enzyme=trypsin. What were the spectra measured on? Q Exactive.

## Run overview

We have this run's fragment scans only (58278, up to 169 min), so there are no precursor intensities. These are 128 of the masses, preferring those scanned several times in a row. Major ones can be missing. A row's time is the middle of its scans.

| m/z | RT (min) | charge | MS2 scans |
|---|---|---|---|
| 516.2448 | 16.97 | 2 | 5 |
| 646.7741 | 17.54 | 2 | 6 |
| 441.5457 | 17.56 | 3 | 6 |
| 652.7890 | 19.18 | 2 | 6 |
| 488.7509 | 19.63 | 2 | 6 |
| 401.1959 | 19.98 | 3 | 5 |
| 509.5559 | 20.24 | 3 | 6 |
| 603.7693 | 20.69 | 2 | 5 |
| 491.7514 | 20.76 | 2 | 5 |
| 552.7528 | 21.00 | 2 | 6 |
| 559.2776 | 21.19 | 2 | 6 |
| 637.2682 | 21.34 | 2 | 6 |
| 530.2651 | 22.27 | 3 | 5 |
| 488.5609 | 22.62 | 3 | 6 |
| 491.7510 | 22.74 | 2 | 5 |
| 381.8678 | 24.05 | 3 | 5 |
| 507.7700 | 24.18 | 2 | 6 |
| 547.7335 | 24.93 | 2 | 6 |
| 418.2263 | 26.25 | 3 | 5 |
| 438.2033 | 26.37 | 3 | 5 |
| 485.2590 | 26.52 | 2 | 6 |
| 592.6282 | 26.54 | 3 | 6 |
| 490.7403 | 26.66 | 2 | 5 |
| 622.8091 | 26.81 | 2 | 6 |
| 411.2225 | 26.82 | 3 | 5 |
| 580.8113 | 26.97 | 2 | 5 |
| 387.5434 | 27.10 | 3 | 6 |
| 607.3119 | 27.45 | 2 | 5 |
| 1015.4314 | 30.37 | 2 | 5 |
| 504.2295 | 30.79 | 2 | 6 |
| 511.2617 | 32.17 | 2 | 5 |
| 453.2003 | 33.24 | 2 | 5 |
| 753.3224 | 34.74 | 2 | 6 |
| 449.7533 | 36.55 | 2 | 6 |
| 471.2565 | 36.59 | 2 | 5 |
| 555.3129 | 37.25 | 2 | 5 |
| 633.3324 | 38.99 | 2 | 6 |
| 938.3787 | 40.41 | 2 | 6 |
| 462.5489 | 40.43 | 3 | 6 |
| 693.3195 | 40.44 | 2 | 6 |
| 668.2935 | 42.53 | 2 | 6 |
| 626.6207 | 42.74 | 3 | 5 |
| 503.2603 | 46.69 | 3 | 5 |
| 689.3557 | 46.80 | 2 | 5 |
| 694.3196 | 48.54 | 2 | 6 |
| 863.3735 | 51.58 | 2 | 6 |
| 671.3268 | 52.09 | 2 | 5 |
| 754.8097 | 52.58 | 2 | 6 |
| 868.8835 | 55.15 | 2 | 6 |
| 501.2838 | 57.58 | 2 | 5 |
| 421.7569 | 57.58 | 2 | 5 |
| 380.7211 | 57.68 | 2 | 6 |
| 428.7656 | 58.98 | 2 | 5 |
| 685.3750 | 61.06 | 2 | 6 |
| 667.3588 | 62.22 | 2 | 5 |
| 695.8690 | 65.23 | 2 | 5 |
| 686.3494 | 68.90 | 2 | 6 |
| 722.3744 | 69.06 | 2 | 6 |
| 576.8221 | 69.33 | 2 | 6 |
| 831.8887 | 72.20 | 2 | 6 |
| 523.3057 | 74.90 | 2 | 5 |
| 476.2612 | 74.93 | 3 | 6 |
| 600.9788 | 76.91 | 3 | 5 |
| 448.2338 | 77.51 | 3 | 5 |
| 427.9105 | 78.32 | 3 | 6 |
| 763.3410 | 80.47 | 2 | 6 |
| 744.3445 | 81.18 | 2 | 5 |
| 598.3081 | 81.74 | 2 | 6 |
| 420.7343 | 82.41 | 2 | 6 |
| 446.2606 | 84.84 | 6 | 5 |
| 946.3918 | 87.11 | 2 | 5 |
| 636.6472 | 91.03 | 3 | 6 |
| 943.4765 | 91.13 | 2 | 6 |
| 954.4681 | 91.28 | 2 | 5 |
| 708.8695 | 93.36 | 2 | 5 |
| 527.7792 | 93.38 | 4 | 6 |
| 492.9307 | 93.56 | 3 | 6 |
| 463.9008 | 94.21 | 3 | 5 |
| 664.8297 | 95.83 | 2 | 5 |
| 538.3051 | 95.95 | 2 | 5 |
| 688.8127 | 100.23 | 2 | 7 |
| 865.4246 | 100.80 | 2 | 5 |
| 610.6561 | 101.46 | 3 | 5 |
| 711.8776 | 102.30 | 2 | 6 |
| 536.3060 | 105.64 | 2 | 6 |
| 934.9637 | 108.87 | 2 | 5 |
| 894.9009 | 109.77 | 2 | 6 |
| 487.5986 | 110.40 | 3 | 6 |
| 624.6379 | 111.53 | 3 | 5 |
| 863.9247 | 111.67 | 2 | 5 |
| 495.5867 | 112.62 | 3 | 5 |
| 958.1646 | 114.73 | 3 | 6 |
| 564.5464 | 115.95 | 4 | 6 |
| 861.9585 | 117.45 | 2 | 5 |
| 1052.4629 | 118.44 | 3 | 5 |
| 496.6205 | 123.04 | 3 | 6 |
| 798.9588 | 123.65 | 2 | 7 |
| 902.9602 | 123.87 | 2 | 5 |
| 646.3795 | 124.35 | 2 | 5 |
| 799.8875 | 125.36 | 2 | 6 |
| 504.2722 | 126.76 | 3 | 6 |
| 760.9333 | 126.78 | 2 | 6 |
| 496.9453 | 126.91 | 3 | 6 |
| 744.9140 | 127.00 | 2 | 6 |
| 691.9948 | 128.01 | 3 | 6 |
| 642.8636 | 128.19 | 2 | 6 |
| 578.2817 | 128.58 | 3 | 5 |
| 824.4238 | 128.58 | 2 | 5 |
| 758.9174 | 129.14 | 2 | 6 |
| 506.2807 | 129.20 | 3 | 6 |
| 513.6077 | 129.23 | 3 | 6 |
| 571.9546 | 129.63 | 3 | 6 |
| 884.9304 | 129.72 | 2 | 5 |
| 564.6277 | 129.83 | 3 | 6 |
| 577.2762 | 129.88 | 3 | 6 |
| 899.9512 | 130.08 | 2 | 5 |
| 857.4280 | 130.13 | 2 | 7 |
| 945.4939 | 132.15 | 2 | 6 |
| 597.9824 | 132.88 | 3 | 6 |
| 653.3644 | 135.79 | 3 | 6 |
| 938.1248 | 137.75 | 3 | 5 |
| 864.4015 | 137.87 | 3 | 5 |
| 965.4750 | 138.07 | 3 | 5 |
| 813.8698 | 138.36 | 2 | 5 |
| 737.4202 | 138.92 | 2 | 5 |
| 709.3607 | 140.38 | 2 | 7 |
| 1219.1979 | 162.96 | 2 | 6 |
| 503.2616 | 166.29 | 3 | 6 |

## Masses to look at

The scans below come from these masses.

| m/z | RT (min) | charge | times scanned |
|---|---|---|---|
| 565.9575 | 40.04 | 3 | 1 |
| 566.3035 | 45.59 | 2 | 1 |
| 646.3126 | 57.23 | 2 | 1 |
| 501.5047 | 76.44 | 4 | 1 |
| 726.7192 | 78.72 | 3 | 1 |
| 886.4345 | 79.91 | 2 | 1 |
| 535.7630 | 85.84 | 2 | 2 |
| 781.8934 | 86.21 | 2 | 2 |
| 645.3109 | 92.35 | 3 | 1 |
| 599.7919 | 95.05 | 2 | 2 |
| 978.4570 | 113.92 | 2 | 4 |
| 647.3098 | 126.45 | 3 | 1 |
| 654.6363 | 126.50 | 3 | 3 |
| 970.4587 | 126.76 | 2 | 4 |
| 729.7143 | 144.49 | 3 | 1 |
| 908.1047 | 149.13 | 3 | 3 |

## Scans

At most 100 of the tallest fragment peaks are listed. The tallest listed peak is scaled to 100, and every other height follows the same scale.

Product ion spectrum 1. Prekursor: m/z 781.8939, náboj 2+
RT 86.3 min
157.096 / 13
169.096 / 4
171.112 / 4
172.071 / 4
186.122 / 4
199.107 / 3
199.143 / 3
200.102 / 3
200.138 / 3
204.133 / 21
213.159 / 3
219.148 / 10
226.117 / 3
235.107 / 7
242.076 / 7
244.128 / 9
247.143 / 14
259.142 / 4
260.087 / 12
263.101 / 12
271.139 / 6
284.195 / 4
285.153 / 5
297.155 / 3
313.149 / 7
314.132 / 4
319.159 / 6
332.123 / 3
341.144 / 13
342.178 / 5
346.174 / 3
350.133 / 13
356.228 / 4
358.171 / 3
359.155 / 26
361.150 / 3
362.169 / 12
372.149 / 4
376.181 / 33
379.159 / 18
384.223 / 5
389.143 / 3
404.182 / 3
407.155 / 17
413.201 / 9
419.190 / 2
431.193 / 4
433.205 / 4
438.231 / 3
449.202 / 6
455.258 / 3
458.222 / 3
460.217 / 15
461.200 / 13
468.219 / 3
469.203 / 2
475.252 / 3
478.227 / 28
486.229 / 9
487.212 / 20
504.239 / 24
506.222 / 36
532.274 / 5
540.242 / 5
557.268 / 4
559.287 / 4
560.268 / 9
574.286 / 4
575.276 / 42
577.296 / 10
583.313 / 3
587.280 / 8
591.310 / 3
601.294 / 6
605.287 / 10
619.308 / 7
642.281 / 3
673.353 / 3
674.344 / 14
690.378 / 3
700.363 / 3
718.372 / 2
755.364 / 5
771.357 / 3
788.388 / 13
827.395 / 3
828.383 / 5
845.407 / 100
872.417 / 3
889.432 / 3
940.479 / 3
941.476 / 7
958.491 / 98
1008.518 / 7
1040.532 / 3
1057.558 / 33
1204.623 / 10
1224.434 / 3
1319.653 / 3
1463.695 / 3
Labelled peaks: y2 at 204.133, y3 at 319.159, y4 at 376.181, y5 at 504.239, y6 at 575.276, y7 at 674.344, y8 at 788.388, y9 at 845.407, y10 at 958.491, y11 at 1057.558, y12 at 1204.623, y13 at 1319.653, y15 at 1463.695, b2 at 157.096, b3 at 244.128, b4 at 359.155, b5 at 506.222, b6 at 605.287, b7 at 718.372, b9 at 889.432, y2-H2O at 186.122, y4-H2O at 358.171, y5-H2O at 486.229, y5-NH3 at 487.212, y6-H2O at 557.268, y8-NH3 at 771.357, y9-H2O at 827.395, y9-NH3 at 828.383, y10-H2O at 940.479, y11-NH3 at 1040.532, b3-H2O at 226.117, b4-H2O at 341.144, b6-H2O at 587.280, b7-H2O at 700.363, b9-NH3 at 872.417, a5 at 478.227, a6 at 577.296, a7 at 690.378, int. LG at 171.112, int. GN at 172.071, int. AQ at 200.102, int. VL at 213.159, int. FV-CO at 219.148, int. DF-CO at 235.107, int. GSD-H2O at 242.076, int. FV at 247.143, int. GSD at 260.087, int. DF at 263.101, int. GNV at 271.139, int. LGN at 285.153, int. SDF-H2O at 332.123, int. GNVA at 342.178, int. SDF at 350.133, int. DFV at 362.169, int. AQGD at 372.149, int. VLGN at 384.223, int. GSDF at 407.155, int. SDFV at 449.202, int. DFVL at 475.252
Proposed peptide: VGSDFVLGNVAQGDGK, confident, 99%

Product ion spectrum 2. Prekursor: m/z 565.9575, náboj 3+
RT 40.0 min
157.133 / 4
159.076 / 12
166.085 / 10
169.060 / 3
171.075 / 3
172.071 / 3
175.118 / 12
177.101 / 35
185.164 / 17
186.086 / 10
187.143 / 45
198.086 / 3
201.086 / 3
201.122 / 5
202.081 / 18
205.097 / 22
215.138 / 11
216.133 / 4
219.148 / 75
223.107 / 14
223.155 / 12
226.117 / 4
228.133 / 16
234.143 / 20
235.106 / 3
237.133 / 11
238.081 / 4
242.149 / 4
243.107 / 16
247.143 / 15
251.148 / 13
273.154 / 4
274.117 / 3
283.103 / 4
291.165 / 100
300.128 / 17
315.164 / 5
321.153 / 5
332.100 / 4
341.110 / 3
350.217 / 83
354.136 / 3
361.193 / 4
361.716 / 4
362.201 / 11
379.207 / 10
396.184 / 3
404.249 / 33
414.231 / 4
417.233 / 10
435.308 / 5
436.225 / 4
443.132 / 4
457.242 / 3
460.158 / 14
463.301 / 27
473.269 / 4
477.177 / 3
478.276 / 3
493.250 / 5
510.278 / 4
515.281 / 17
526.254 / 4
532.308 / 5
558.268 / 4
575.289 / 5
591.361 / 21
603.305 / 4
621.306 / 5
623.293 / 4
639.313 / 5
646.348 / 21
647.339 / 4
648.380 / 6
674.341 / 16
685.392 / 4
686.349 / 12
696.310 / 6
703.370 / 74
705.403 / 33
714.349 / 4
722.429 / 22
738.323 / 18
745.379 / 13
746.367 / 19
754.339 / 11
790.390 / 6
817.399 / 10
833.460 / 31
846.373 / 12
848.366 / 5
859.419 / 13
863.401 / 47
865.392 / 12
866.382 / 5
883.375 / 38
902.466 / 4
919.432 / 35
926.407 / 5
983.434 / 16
Labelled peaks: y2 at 234.143, y3 at 291.165, y4 at 404.249, y5 at 532.308, y6 at 646.348, y7 at 703.370, y8 at 863.401, b3 at 350.217, b6 at 648.380, b7 at 705.403, b8 at 833.460, b8²⁺ at 417.233, y2-H2O at 216.133, y3-H2O at 273.154, y5-NH3 at 515.281, y6-NH3²⁺ at 315.164, y7-NH3 at 686.349, y8-NH3 at 846.373, a2 at 185.164, int. GNQ at 300.128, int. C[+57.0215]GN at 332.100, int. QC[+57.0215]GN at 460.158
Proposed peptide: IVHVQAGQC[+57.0215]GNQIGSK, confident, 99%

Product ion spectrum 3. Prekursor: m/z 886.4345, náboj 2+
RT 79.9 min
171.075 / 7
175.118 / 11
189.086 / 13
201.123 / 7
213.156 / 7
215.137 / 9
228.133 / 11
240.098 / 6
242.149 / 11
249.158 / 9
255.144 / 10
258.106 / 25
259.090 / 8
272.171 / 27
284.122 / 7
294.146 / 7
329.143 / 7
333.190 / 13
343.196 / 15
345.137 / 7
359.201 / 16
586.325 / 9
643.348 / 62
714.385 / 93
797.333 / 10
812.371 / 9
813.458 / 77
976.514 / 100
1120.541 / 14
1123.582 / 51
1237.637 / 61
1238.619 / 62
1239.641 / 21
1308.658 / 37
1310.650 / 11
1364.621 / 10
Labelled peaks: y1 at 175.118, y2 at 272.171, y3 at 359.201, y6 at 586.325, y7 at 643.348, y8 at 714.385, y9 at 813.458, y10 at 976.514, y11 at 1123.582, y12 at 1237.637, y13 at 1308.658, b2 at 189.086, y2-NH3 at 255.144, b2-H2O at 171.075, b3-H2O at 258.106, b4-H2O at 345.137, int. IS at 201.123, int. VAG at 228.133
Proposed peptide: STSSTANFYVAGGGISPR, confident, 99%

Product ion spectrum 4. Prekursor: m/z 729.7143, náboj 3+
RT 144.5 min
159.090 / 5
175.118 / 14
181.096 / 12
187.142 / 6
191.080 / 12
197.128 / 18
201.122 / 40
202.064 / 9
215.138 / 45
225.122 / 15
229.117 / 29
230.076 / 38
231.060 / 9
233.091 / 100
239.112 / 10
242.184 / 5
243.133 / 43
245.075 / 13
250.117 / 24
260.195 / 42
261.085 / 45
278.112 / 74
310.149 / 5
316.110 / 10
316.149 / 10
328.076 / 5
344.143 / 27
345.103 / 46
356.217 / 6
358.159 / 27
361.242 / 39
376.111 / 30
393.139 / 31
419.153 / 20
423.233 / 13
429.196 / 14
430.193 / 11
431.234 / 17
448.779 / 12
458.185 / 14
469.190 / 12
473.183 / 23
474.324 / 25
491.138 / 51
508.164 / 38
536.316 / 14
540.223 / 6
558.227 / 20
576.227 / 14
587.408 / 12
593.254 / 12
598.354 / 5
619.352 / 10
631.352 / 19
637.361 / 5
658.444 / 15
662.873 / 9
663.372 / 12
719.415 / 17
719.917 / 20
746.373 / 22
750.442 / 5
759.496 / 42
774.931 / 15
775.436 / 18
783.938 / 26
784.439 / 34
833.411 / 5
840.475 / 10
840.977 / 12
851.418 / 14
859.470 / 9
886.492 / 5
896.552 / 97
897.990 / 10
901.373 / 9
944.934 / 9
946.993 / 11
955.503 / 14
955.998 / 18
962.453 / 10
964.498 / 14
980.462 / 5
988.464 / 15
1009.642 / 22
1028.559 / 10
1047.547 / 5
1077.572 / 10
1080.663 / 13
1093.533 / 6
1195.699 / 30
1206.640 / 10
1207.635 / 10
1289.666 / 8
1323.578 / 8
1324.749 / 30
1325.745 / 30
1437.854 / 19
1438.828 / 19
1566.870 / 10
Labelled peaks: y2 at 260.195, y3 at 361.242, y4 at 474.324, y5 at 587.408, y6 at 658.444, y7 at 759.496, y8 at 896.552, y8²⁺ at 448.779, y9 at 1009.642, y10 at 1080.663, y11 at 1195.699, y11²⁺ at 598.354, y12 at 1324.749, y12²⁺ at 662.873, y13²⁺ at 719.415, y14 at 1566.870, y14²⁺ at 783.938, y15²⁺ at 840.475, y16²⁺ at 897.990, y17²⁺ at 955.503, b2 at 278.112, b3 at 393.139, b4 at 508.164, y2-H2O at 242.184, y14-H2O²⁺ at 774.931, y17-NH3²⁺ at 946.993, b2-NH3 at 261.085, b3-NH3 at 376.111, b4-NH3 at 491.138, a2 at 250.117, int. LT-CO at 187.142, int. LT-H2O at 197.128, int. DI-CO at 201.122, int. LT at 215.138, int. IE-H2O at 225.122, int. DI at 229.117, int. ND at 230.076, int. DD at 231.060, int. HT at 239.112, int. IE at 243.133, int. ED at 245.075, int. HTA at 310.149, int. EDA at 316.110, int. DDI at 344.143, int. NDD at 345.103, int. IEL at 356.217, int. DIE at 358.159, int. AIHT at 423.233, int. LEDA at 429.196, int. NDDI at 458.185, int. DDIE at 473.183, y12²⁺ isotope at 663.372, y13²⁺ isotope at 719.917, y14-H2O²⁺ isotope at 775.436, y14²⁺ isotope at 784.439, y15²⁺ isotope at 840.977, y17²⁺ isotope at 955.998, y12 isotope at 1325.745
Proposed peptide: YNDDIELEDAIHTAILTLK, probable, 90%

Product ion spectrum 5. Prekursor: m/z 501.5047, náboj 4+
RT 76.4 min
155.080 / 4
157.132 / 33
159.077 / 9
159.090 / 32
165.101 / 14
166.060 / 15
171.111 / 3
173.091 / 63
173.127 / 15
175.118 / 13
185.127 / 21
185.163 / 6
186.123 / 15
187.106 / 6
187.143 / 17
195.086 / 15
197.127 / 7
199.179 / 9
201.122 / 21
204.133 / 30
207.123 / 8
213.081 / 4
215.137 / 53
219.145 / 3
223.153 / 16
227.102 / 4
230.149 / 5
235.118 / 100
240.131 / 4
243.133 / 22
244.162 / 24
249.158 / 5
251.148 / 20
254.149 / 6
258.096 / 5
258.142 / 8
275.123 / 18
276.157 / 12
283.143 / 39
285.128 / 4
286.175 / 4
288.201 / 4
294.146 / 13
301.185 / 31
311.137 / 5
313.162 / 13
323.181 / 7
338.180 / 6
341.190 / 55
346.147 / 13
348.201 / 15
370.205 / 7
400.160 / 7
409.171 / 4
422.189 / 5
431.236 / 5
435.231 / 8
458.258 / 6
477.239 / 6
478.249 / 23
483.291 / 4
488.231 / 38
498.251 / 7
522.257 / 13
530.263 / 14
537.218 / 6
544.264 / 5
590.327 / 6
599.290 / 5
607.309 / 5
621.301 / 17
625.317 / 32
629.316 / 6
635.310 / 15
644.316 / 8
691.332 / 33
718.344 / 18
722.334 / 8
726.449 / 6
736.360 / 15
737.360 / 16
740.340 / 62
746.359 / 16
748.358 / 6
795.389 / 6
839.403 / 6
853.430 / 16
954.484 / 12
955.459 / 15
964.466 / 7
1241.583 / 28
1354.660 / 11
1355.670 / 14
Labelled peaks: y2 at 204.133, y3 at 341.190, y4 at 478.249, y5 at 625.317, y5²⁺ at 313.162, y6 at 740.340, y7 at 853.430, y11 at 1241.583, y11²⁺ at 621.301, y12 at 1354.660, y13²⁺ at 746.359, y14³⁺ at 530.263, b2 at 173.091, b3 at 286.175, y2-H2O at 186.123, y2-NH3 at 187.106, y3-H2O at 323.181, y6-H2O at 722.334, y13-H2O²⁺ at 737.360, b2-H2O at 155.080, int. HIS at 338.180, int. PHI at 348.201, int. DFH at 400.160, int. FHH at 422.189, int. PHIS at 435.231, int. LEPH at 477.239, int. DFHH at 537.218, int. PHISAE at 635.310, y12 isotope at 1355.670
Proposed peptide: TALEPHISAETLDFHHGK, confident, 99%

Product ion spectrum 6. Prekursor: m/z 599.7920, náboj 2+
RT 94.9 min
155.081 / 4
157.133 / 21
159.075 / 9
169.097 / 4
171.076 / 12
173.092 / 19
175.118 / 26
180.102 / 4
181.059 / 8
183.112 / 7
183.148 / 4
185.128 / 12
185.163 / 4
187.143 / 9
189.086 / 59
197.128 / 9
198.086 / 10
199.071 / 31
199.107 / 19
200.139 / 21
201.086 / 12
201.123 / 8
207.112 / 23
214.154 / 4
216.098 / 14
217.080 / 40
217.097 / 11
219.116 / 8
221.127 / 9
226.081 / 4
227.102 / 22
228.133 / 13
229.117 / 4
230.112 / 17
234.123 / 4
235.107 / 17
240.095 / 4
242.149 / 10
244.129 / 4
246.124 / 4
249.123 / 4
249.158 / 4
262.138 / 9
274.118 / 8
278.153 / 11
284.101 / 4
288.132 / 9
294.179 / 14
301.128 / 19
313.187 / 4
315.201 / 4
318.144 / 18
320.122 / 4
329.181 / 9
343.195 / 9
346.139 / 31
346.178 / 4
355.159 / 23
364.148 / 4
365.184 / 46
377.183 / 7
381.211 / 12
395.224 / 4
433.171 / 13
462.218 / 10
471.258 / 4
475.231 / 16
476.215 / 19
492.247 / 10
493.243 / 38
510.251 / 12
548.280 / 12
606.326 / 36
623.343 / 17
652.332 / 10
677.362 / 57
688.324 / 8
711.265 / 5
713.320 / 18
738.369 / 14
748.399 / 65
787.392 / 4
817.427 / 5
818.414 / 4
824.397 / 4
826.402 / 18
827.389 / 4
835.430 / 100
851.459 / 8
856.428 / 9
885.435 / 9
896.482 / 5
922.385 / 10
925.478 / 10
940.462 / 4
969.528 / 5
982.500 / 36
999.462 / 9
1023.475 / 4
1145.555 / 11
Labelled peaks: y2 at 278.153, y3 at 365.184, y4 at 493.243, y5 at 606.326, y6 at 677.362, y7 at 748.399, y8 at 835.430, y9 at 982.500, b2 at 217.080, b3 at 364.148, y4-H2O at 475.231, y4-NH3 at 476.215, y8-H2O at 817.427, b2-H2O at 199.071, b3-H2O at 346.139, b4-H2O at 433.171, b7-H2O at 688.324, a2 at 189.086, int. AI-CO at 157.133, int. SA at 159.075, int. AI at 185.128, int. QS-H2O at 198.086, int. FS-CO at 207.112, int. IQ-CO at 214.154, int. QS at 216.098, int. FS-H2O at 217.097, int. TF-CO at 221.127, int. SAA at 230.112, int. FS at 235.107, int. IQ at 242.149, int. TF at 249.123, int. AIQ at 313.187, int. IQS at 329.181, int. SAAI at 343.195, int. FSAA at 377.183
Proposed peptide: DTFSAAIQSMK, confident, 99%

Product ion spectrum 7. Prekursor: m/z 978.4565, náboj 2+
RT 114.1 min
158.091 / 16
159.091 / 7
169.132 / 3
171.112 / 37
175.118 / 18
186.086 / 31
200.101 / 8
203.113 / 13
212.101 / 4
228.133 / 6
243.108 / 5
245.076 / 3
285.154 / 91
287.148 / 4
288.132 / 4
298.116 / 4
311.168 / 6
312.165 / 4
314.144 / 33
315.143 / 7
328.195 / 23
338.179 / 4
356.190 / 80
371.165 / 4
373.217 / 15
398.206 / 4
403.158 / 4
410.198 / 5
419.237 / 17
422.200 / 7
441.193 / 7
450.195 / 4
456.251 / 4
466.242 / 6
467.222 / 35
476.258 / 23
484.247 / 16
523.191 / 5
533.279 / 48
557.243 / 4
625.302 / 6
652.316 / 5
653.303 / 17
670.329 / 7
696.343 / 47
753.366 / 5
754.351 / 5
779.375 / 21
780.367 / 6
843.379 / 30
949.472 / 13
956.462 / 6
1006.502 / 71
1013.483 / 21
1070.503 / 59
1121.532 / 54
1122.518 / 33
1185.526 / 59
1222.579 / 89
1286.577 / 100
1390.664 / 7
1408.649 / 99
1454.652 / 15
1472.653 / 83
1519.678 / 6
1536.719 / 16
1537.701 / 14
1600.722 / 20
Labelled peaks: y1 at 175.118, y3 at 419.237, y4 at 476.258, y5 at 533.279, y6 at 696.343, y7 at 843.379, y8 at 956.462, y9 at 1013.483, y10 at 1070.503, y11 at 1185.526, y12 at 1286.577, y13 at 1472.653, y14 at 1600.722, b2 at 171.112, b3 at 285.154, b4 at 356.190, b5 at 484.247, b6 at 670.329, y1-NH3 at 158.091, y7-CH4SO at 779.375, y10-CH4SO at 1006.502, y11-CH4SO at 1121.532, y12-CH4SO at 1222.579, y13-CH4SO at 1408.649, y13-H2O at 1454.652, y14-CH4SO at 1536.719, b4-H2O at 338.179, b5-H2O at 466.242, b5-NH3 at 467.222, b6-H2O at 652.316, b6-NH3 at 653.303, b7-H2O at 753.366, b7-NH3 at 754.351, a4 at 328.195, a5 at 456.251, int. NA at 186.086, int. AQ at 200.101, int. GGP at 212.101, int. LN at 228.133, int. QW-CO at 287.148, int. WT at 288.132, int. NAQ at 314.144, int. QW at 315.143, int. WTD at 403.158, immonium W at 159.091
Proposed peptide: GLNAQWTDGGLM[+15.9949]YGGPFR, confident, 99%

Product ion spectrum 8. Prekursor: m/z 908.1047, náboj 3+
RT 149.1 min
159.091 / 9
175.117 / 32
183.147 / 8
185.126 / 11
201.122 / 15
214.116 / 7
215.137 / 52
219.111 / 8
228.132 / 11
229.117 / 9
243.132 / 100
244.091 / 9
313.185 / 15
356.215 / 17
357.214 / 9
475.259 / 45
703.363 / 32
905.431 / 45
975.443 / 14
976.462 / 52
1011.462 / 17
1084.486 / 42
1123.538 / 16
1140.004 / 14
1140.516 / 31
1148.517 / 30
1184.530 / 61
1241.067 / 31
Labelled peaks: y1 at 175.117, y4 at 475.259, y6 at 703.363, y8 at 905.431, y9 at 976.462, y10 at 1123.538, y17²⁺ at 975.443, y19²⁺ at 1084.486, y20²⁺ at 1148.517, b2 at 243.132, b3 at 356.215, y20-NH3²⁺ at 1140.004, a2 at 215.137, int. LA at 185.126, int. DL-CO at 201.122, int. FA at 219.111, int. DL at 229.117, int. DQ at 244.091, int. LAQ at 313.185
Proposed peptide: LELAQFAELEAFSQFASDLDQATR plus a sodium ion in place of a proton (+21.982 Da), site not determined, possible, 40%; or none of these, possible, 60%

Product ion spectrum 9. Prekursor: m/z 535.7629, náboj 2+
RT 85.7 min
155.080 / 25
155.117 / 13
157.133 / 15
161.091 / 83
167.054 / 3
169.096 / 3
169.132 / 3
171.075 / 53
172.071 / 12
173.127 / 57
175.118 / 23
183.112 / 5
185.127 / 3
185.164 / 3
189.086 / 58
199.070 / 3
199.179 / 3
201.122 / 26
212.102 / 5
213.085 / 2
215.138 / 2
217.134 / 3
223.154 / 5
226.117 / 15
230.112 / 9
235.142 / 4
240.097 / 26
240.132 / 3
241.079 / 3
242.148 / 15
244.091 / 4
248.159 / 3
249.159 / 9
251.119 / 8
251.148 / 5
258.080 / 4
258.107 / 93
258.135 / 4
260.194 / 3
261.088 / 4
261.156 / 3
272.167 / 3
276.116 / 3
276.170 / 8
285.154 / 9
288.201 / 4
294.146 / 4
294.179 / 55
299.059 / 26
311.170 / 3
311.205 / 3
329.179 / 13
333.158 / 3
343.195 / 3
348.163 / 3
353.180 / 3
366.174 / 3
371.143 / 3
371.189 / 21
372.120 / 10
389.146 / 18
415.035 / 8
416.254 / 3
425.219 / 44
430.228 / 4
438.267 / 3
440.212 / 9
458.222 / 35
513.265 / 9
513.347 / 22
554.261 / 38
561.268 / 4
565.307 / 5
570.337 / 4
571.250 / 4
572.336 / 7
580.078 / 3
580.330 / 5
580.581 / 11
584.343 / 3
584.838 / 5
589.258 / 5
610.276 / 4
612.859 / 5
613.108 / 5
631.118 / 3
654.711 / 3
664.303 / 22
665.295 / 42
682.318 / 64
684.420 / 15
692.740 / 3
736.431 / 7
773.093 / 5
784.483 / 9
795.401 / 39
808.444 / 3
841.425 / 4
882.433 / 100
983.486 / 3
Labelled peaks: y2 at 294.179, y3 at 425.219, y4 at 554.261, y5 at 682.318, y6 at 795.401, y7 at 882.433, y8 at 983.486, b2 at 189.086, b3 at 276.116, y2-H2O at 276.170, y5-H2O at 664.303, y5-NH3 at 665.295, b2-H2O at 171.075, b3-H2O at 258.107, b4-H2O at 371.189, a2 at 161.091, int. SI-CO at 173.127, int. SI-H2O at 183.112, int. SI at 201.122, int. IQ at 242.148, int. EM at 261.088, int. SIQ-H2O at 311.170, int. SIQ at 329.179, int. QEM at 389.146, int. TSIQ at 430.228, int. SIQE at 458.222
Proposed peptide: STSIQEMFK, confident, 99%

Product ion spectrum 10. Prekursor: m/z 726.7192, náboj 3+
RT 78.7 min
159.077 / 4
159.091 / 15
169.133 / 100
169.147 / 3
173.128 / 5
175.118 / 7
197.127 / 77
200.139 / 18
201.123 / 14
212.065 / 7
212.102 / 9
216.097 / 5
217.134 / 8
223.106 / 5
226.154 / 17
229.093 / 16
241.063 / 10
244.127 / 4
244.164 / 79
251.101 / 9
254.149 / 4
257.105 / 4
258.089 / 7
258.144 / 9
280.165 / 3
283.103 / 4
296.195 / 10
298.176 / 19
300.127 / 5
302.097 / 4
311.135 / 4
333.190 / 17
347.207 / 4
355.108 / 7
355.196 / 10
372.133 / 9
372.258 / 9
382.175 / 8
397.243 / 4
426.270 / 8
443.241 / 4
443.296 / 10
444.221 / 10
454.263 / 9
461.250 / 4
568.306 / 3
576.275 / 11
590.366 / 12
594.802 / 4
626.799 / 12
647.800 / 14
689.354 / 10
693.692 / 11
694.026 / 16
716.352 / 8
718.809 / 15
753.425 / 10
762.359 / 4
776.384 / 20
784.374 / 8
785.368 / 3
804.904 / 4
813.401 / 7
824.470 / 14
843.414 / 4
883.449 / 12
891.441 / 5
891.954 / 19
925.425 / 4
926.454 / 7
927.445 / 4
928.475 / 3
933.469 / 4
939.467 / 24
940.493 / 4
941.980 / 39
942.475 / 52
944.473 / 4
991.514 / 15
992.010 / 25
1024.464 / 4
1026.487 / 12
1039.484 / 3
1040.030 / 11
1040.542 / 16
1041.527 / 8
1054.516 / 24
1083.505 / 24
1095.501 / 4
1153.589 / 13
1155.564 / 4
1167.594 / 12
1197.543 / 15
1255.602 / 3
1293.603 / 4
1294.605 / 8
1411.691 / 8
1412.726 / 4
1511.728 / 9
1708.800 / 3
Labelled peaks: -
Proposed peptide: unidentified

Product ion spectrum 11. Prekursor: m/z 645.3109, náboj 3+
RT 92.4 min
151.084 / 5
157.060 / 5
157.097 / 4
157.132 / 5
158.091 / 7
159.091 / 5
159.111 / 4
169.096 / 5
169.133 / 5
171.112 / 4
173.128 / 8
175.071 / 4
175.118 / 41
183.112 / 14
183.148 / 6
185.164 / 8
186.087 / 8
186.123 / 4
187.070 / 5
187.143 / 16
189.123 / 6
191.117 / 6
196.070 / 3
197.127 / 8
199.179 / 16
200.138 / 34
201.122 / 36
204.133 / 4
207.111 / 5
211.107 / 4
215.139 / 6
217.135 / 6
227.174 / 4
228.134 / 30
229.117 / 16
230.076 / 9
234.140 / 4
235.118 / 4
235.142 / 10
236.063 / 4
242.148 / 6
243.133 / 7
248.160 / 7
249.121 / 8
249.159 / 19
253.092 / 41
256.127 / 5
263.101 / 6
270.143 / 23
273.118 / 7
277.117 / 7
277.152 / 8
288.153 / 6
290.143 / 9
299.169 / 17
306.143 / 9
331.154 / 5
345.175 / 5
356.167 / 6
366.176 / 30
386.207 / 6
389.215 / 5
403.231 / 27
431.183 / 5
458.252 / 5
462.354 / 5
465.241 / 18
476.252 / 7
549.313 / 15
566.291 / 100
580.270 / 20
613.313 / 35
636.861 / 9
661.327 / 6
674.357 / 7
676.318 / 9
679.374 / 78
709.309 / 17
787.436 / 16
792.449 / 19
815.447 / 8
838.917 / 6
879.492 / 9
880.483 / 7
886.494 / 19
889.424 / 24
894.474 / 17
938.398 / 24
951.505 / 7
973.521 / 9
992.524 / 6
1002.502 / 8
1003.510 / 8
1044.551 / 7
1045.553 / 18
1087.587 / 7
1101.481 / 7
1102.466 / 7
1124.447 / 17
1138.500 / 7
Labelled peaks: y1 at 175.118, y2 at 290.143, y3 at 403.231, y4 at 566.291, y5 at 679.374, y6 at 792.449, y7 at 879.492, y11²⁺ at 613.313, b2 at 253.092, b3 at 366.176, b4 at 465.241, b5 at 580.270, b6 at 709.309, y1-NH3 at 158.091, y2-NH3 at 273.118, y3-NH3 at 386.207, b11-H2O at 1124.447, int. SSL-H2O at 270.143, int. SSL at 288.153, int. GSSL at 345.175
Proposed peptide: DHLVDESDGSSLIYIDR, confident, 99%

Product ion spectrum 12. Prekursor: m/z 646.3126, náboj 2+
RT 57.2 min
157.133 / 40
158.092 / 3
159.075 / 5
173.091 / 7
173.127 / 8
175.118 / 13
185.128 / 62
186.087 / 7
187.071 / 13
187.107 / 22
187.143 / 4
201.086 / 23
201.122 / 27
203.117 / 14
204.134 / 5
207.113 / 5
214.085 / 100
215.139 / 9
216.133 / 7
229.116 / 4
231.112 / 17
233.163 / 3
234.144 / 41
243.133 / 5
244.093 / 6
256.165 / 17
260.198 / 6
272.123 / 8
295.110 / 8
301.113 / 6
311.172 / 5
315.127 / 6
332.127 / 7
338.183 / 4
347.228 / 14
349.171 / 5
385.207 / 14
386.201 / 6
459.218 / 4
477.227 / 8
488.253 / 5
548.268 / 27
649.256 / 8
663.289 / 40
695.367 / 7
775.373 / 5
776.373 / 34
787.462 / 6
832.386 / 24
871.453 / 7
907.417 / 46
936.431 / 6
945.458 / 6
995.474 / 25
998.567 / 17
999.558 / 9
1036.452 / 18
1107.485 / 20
Labelled peaks: y2 at 234.144, y3 at 349.171, y4 at 477.227, y5 at 548.268, y6 at 663.289, y7 at 776.373, y8 at 907.417, y9 at 1036.452, y10 at 1107.485, b2 at 185.128, b3 at 256.165, b4 at 385.207, y2-H2O at 216.133, y4-H2O at 459.218, a2 at 157.133, int. DA-CO at 159.075, int. AE-CO at 173.091, int. DA at 187.071, int. AE at 201.086, int. ID-CO at 201.122, int. ID at 229.116, int. QD at 244.093, int. AAE at 272.123, int. DAQ at 315.127, int. AEM at 332.127
Proposed peptide: LAAEMIDAQDSK, confident, 99%

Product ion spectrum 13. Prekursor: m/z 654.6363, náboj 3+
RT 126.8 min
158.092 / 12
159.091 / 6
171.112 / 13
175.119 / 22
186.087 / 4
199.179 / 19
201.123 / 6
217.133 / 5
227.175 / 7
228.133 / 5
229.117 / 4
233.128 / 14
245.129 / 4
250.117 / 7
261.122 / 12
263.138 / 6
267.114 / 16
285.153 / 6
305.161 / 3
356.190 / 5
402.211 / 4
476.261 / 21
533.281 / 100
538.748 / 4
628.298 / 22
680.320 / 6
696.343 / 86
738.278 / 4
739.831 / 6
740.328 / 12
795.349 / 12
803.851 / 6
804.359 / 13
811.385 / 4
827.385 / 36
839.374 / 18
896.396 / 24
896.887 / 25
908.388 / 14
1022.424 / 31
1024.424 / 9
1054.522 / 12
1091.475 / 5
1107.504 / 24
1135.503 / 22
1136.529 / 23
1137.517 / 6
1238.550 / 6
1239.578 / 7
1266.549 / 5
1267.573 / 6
Against scan 7, the neutral mass is about 5.99 Da heavier. Shared peaks include that scan's b2, b3, b4, y1, y4, y5 and y6.
Labelled peaks: y1 at 175.119, y4 at 476.261, y5 at 533.281, y6 at 696.343, y7 at 827.385, y10 at 1054.522, y13²⁺ at 739.831, y14²⁺ at 803.851, y15²⁺ at 839.374, y16²⁺ at 896.396, b2 at 171.112, b3 at 285.153, b4 at 356.190, b8 at 908.388, b10 at 1022.424, b11 at 1135.503, b12 at 1266.549, y1-NH3 at 158.092, y2-NH3 at 305.161, y3-NH3 at 402.211, y14-NH3²⁺ at 795.349, a12 at 1238.550, int. NA at 186.087, int. LN at 228.133, int. LM at 245.129, immonium W at 159.091
Proposed peptide: GLNAQWTDGGLMYGGPFR, carrying a sodium ion in place of a proton (+21.982 Da) at an undetermined site, probable, 90%

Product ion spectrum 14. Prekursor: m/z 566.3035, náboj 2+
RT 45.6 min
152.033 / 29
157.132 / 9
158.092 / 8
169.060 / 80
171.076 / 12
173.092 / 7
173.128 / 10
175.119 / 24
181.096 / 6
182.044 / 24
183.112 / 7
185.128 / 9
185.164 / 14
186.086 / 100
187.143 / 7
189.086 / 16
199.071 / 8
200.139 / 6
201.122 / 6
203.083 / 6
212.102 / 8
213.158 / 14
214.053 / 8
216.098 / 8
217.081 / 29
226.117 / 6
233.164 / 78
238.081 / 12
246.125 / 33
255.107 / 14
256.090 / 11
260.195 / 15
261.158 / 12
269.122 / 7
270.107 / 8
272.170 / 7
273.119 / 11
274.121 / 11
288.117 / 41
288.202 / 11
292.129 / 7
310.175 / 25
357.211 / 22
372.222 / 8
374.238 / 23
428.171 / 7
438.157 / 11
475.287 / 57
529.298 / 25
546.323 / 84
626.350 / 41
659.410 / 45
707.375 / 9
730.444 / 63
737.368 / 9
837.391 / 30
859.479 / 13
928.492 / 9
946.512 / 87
Labelled peaks: y2 at 260.195, y3 at 374.238, y4 at 475.287, y5 at 546.323, y6 at 659.410, y7 at 730.444, y8 at 859.479, y9 at 946.512, b2 at 186.086, b3 at 273.119, y3-NH3 at 357.211, y5-NH3 at 529.298, b2-NH3 at 169.060, b3-H2O at 255.107, b3-NH3 at 256.090, a2 at 158.092, int. AI-CO at 157.132, int. AT at 173.092, int. AI at 185.128, int. SE-CO at 189.086, int. SE-H2O at 199.071, int. QS at 216.098, int. SE at 217.081, int. SEA-H2O at 270.107, int. SEA at 288.117
Proposed peptide: GQSEAIATNLK, confident, 99%

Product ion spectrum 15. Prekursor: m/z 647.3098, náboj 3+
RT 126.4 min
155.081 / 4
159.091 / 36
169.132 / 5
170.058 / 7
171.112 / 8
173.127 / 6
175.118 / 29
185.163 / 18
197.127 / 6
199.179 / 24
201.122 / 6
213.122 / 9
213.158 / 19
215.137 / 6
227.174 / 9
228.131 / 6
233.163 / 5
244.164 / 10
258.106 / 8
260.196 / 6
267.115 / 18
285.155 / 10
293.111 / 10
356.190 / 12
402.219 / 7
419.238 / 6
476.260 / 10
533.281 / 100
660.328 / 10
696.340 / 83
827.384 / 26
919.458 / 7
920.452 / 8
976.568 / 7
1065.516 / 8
Compared with scan 7, the neutral mass is about 15.99 Da lighter. The peaks in common include that scan's b2, b3, b4, y1, y3, y4, y5 and y6. Shifted by that mass: that scan's y7 to 827.384.
Labelled peaks: y1 at 175.118, y3 at 419.238, y4 at 476.260, y5 at 533.281, y6 at 696.340, y7 at 827.384, b2 at 171.112, b3 at 285.155, b4 at 356.190, int. GP at 155.081, int. LN at 228.131, immonium W at 159.091
Proposed peptide: GLNAQWTDGGLMYGGPFR, confident, 99%

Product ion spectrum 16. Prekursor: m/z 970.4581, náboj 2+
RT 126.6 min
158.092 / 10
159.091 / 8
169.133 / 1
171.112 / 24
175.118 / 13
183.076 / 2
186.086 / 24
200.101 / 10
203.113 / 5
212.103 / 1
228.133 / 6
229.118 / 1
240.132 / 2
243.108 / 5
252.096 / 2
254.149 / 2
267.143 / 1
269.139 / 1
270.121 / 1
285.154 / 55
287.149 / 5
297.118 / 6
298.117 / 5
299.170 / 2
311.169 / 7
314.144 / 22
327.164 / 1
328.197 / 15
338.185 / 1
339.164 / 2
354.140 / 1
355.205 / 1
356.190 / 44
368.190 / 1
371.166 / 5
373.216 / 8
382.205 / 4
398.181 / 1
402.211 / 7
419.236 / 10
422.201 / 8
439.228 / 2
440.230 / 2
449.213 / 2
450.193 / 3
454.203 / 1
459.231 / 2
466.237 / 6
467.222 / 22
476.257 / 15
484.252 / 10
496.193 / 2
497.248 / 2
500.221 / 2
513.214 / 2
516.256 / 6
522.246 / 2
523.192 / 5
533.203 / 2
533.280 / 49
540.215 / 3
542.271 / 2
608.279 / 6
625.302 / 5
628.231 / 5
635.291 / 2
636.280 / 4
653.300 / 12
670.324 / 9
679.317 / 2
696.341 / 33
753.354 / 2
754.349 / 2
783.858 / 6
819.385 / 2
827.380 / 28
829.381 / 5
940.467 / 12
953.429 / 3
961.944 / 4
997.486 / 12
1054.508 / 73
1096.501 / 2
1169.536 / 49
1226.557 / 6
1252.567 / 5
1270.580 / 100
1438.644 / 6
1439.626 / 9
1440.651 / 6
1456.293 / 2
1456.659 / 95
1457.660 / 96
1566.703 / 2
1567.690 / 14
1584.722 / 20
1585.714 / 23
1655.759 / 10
The same neutral mass as scan 15, in a different charge state and at about the same time. Recurring here: scan 15's b3, b4, y1, y3, y4, y5, y6 and y7.
Labelled peaks: y1 at 175.118, y3 at 419.236, y4 at 476.257, y5 at 533.280, y6 at 696.341, y7 at 827.380, y8 at 940.467, y9 at 997.486, y10 at 1054.508, y11 at 1169.536, y12 at 1270.580, y13 at 1456.659, y14 at 1584.722, y15 at 1655.759, b2 at 171.112, b3 at 285.154, b4 at 356.190, b5 at 484.252, b6 at 670.324, y1-NH3 at 158.092, y3-NH3 at 402.211, y4-NH3 at 459.231, y5-NH3 at 516.256, y6-NH3 at 679.317, y12-H2O at 1252.567, y13-H2O at 1438.644, y13-NH3 at 1439.626, y14-H2O at 1566.703, y14-NH3 at 1567.690, y14-H2O²⁺ at 783.858, b3-H2O at 267.143, b4-H2O at 338.185, b4-NH3 at 339.164, b5-H2O at 466.237, b5-NH3 at 467.222, b6-NH3 at 653.300, b7-NH3 at 754.349, b11-NH3 at 1096.501, b12-H2O at 1226.557, a4 at 328.197, precursor-NH3²⁺ at 961.944, int. NA at 186.086, int. AQ at 200.101, int. GGP at 212.103, int. LN at 228.133, int. LNA at 299.170, int. NAQ at 314.144, int. NAQW at 500.221, immonium W at 159.091, y13 isotope at 1457.660, y14 isotope at 1585.714
Proposed peptide: GLNAQWTDGGLMYGGPFR, confident, 99%

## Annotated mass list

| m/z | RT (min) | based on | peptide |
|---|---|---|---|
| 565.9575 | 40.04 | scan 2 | IVHVQAGQC[+57.0215]GNQIGSK |
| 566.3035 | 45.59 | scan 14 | GQSEAIATNLK |
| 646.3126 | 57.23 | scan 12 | LAAEMIDAQDSK |
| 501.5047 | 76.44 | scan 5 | TALEPHISAETLDFHHGK |
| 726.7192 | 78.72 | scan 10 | unassigned |
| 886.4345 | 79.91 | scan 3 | STSSTANFYVAGGGISPR |
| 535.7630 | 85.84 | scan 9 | STSIQEMFK |
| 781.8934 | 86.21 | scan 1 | VGSDFVLGNVAQGDGK |
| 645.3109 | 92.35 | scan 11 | DHLVDESDGSSLIYIDR |
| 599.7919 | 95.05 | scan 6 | DTFSAAIQSMK |
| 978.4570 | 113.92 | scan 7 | GLNAQWTDGGLM[+15.9949]YGGPFR |
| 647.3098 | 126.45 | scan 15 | GLNAQWTDGGLMYGGPFR |
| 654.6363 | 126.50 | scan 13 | GLNAQWTDGGLMYGGPFR plus a sodium ion in place of a proton (+21.982 Da), site not determined |
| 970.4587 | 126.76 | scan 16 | GLNAQWTDGGLMYGGPFR |
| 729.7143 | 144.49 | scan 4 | YNDDIELEDAIHTAILTLK |
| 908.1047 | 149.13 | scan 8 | LELAQFAELEAFSQFASDLDQATR plus a sodium ion in place of a proton (+21.982 Da), site not determined (only a guess) |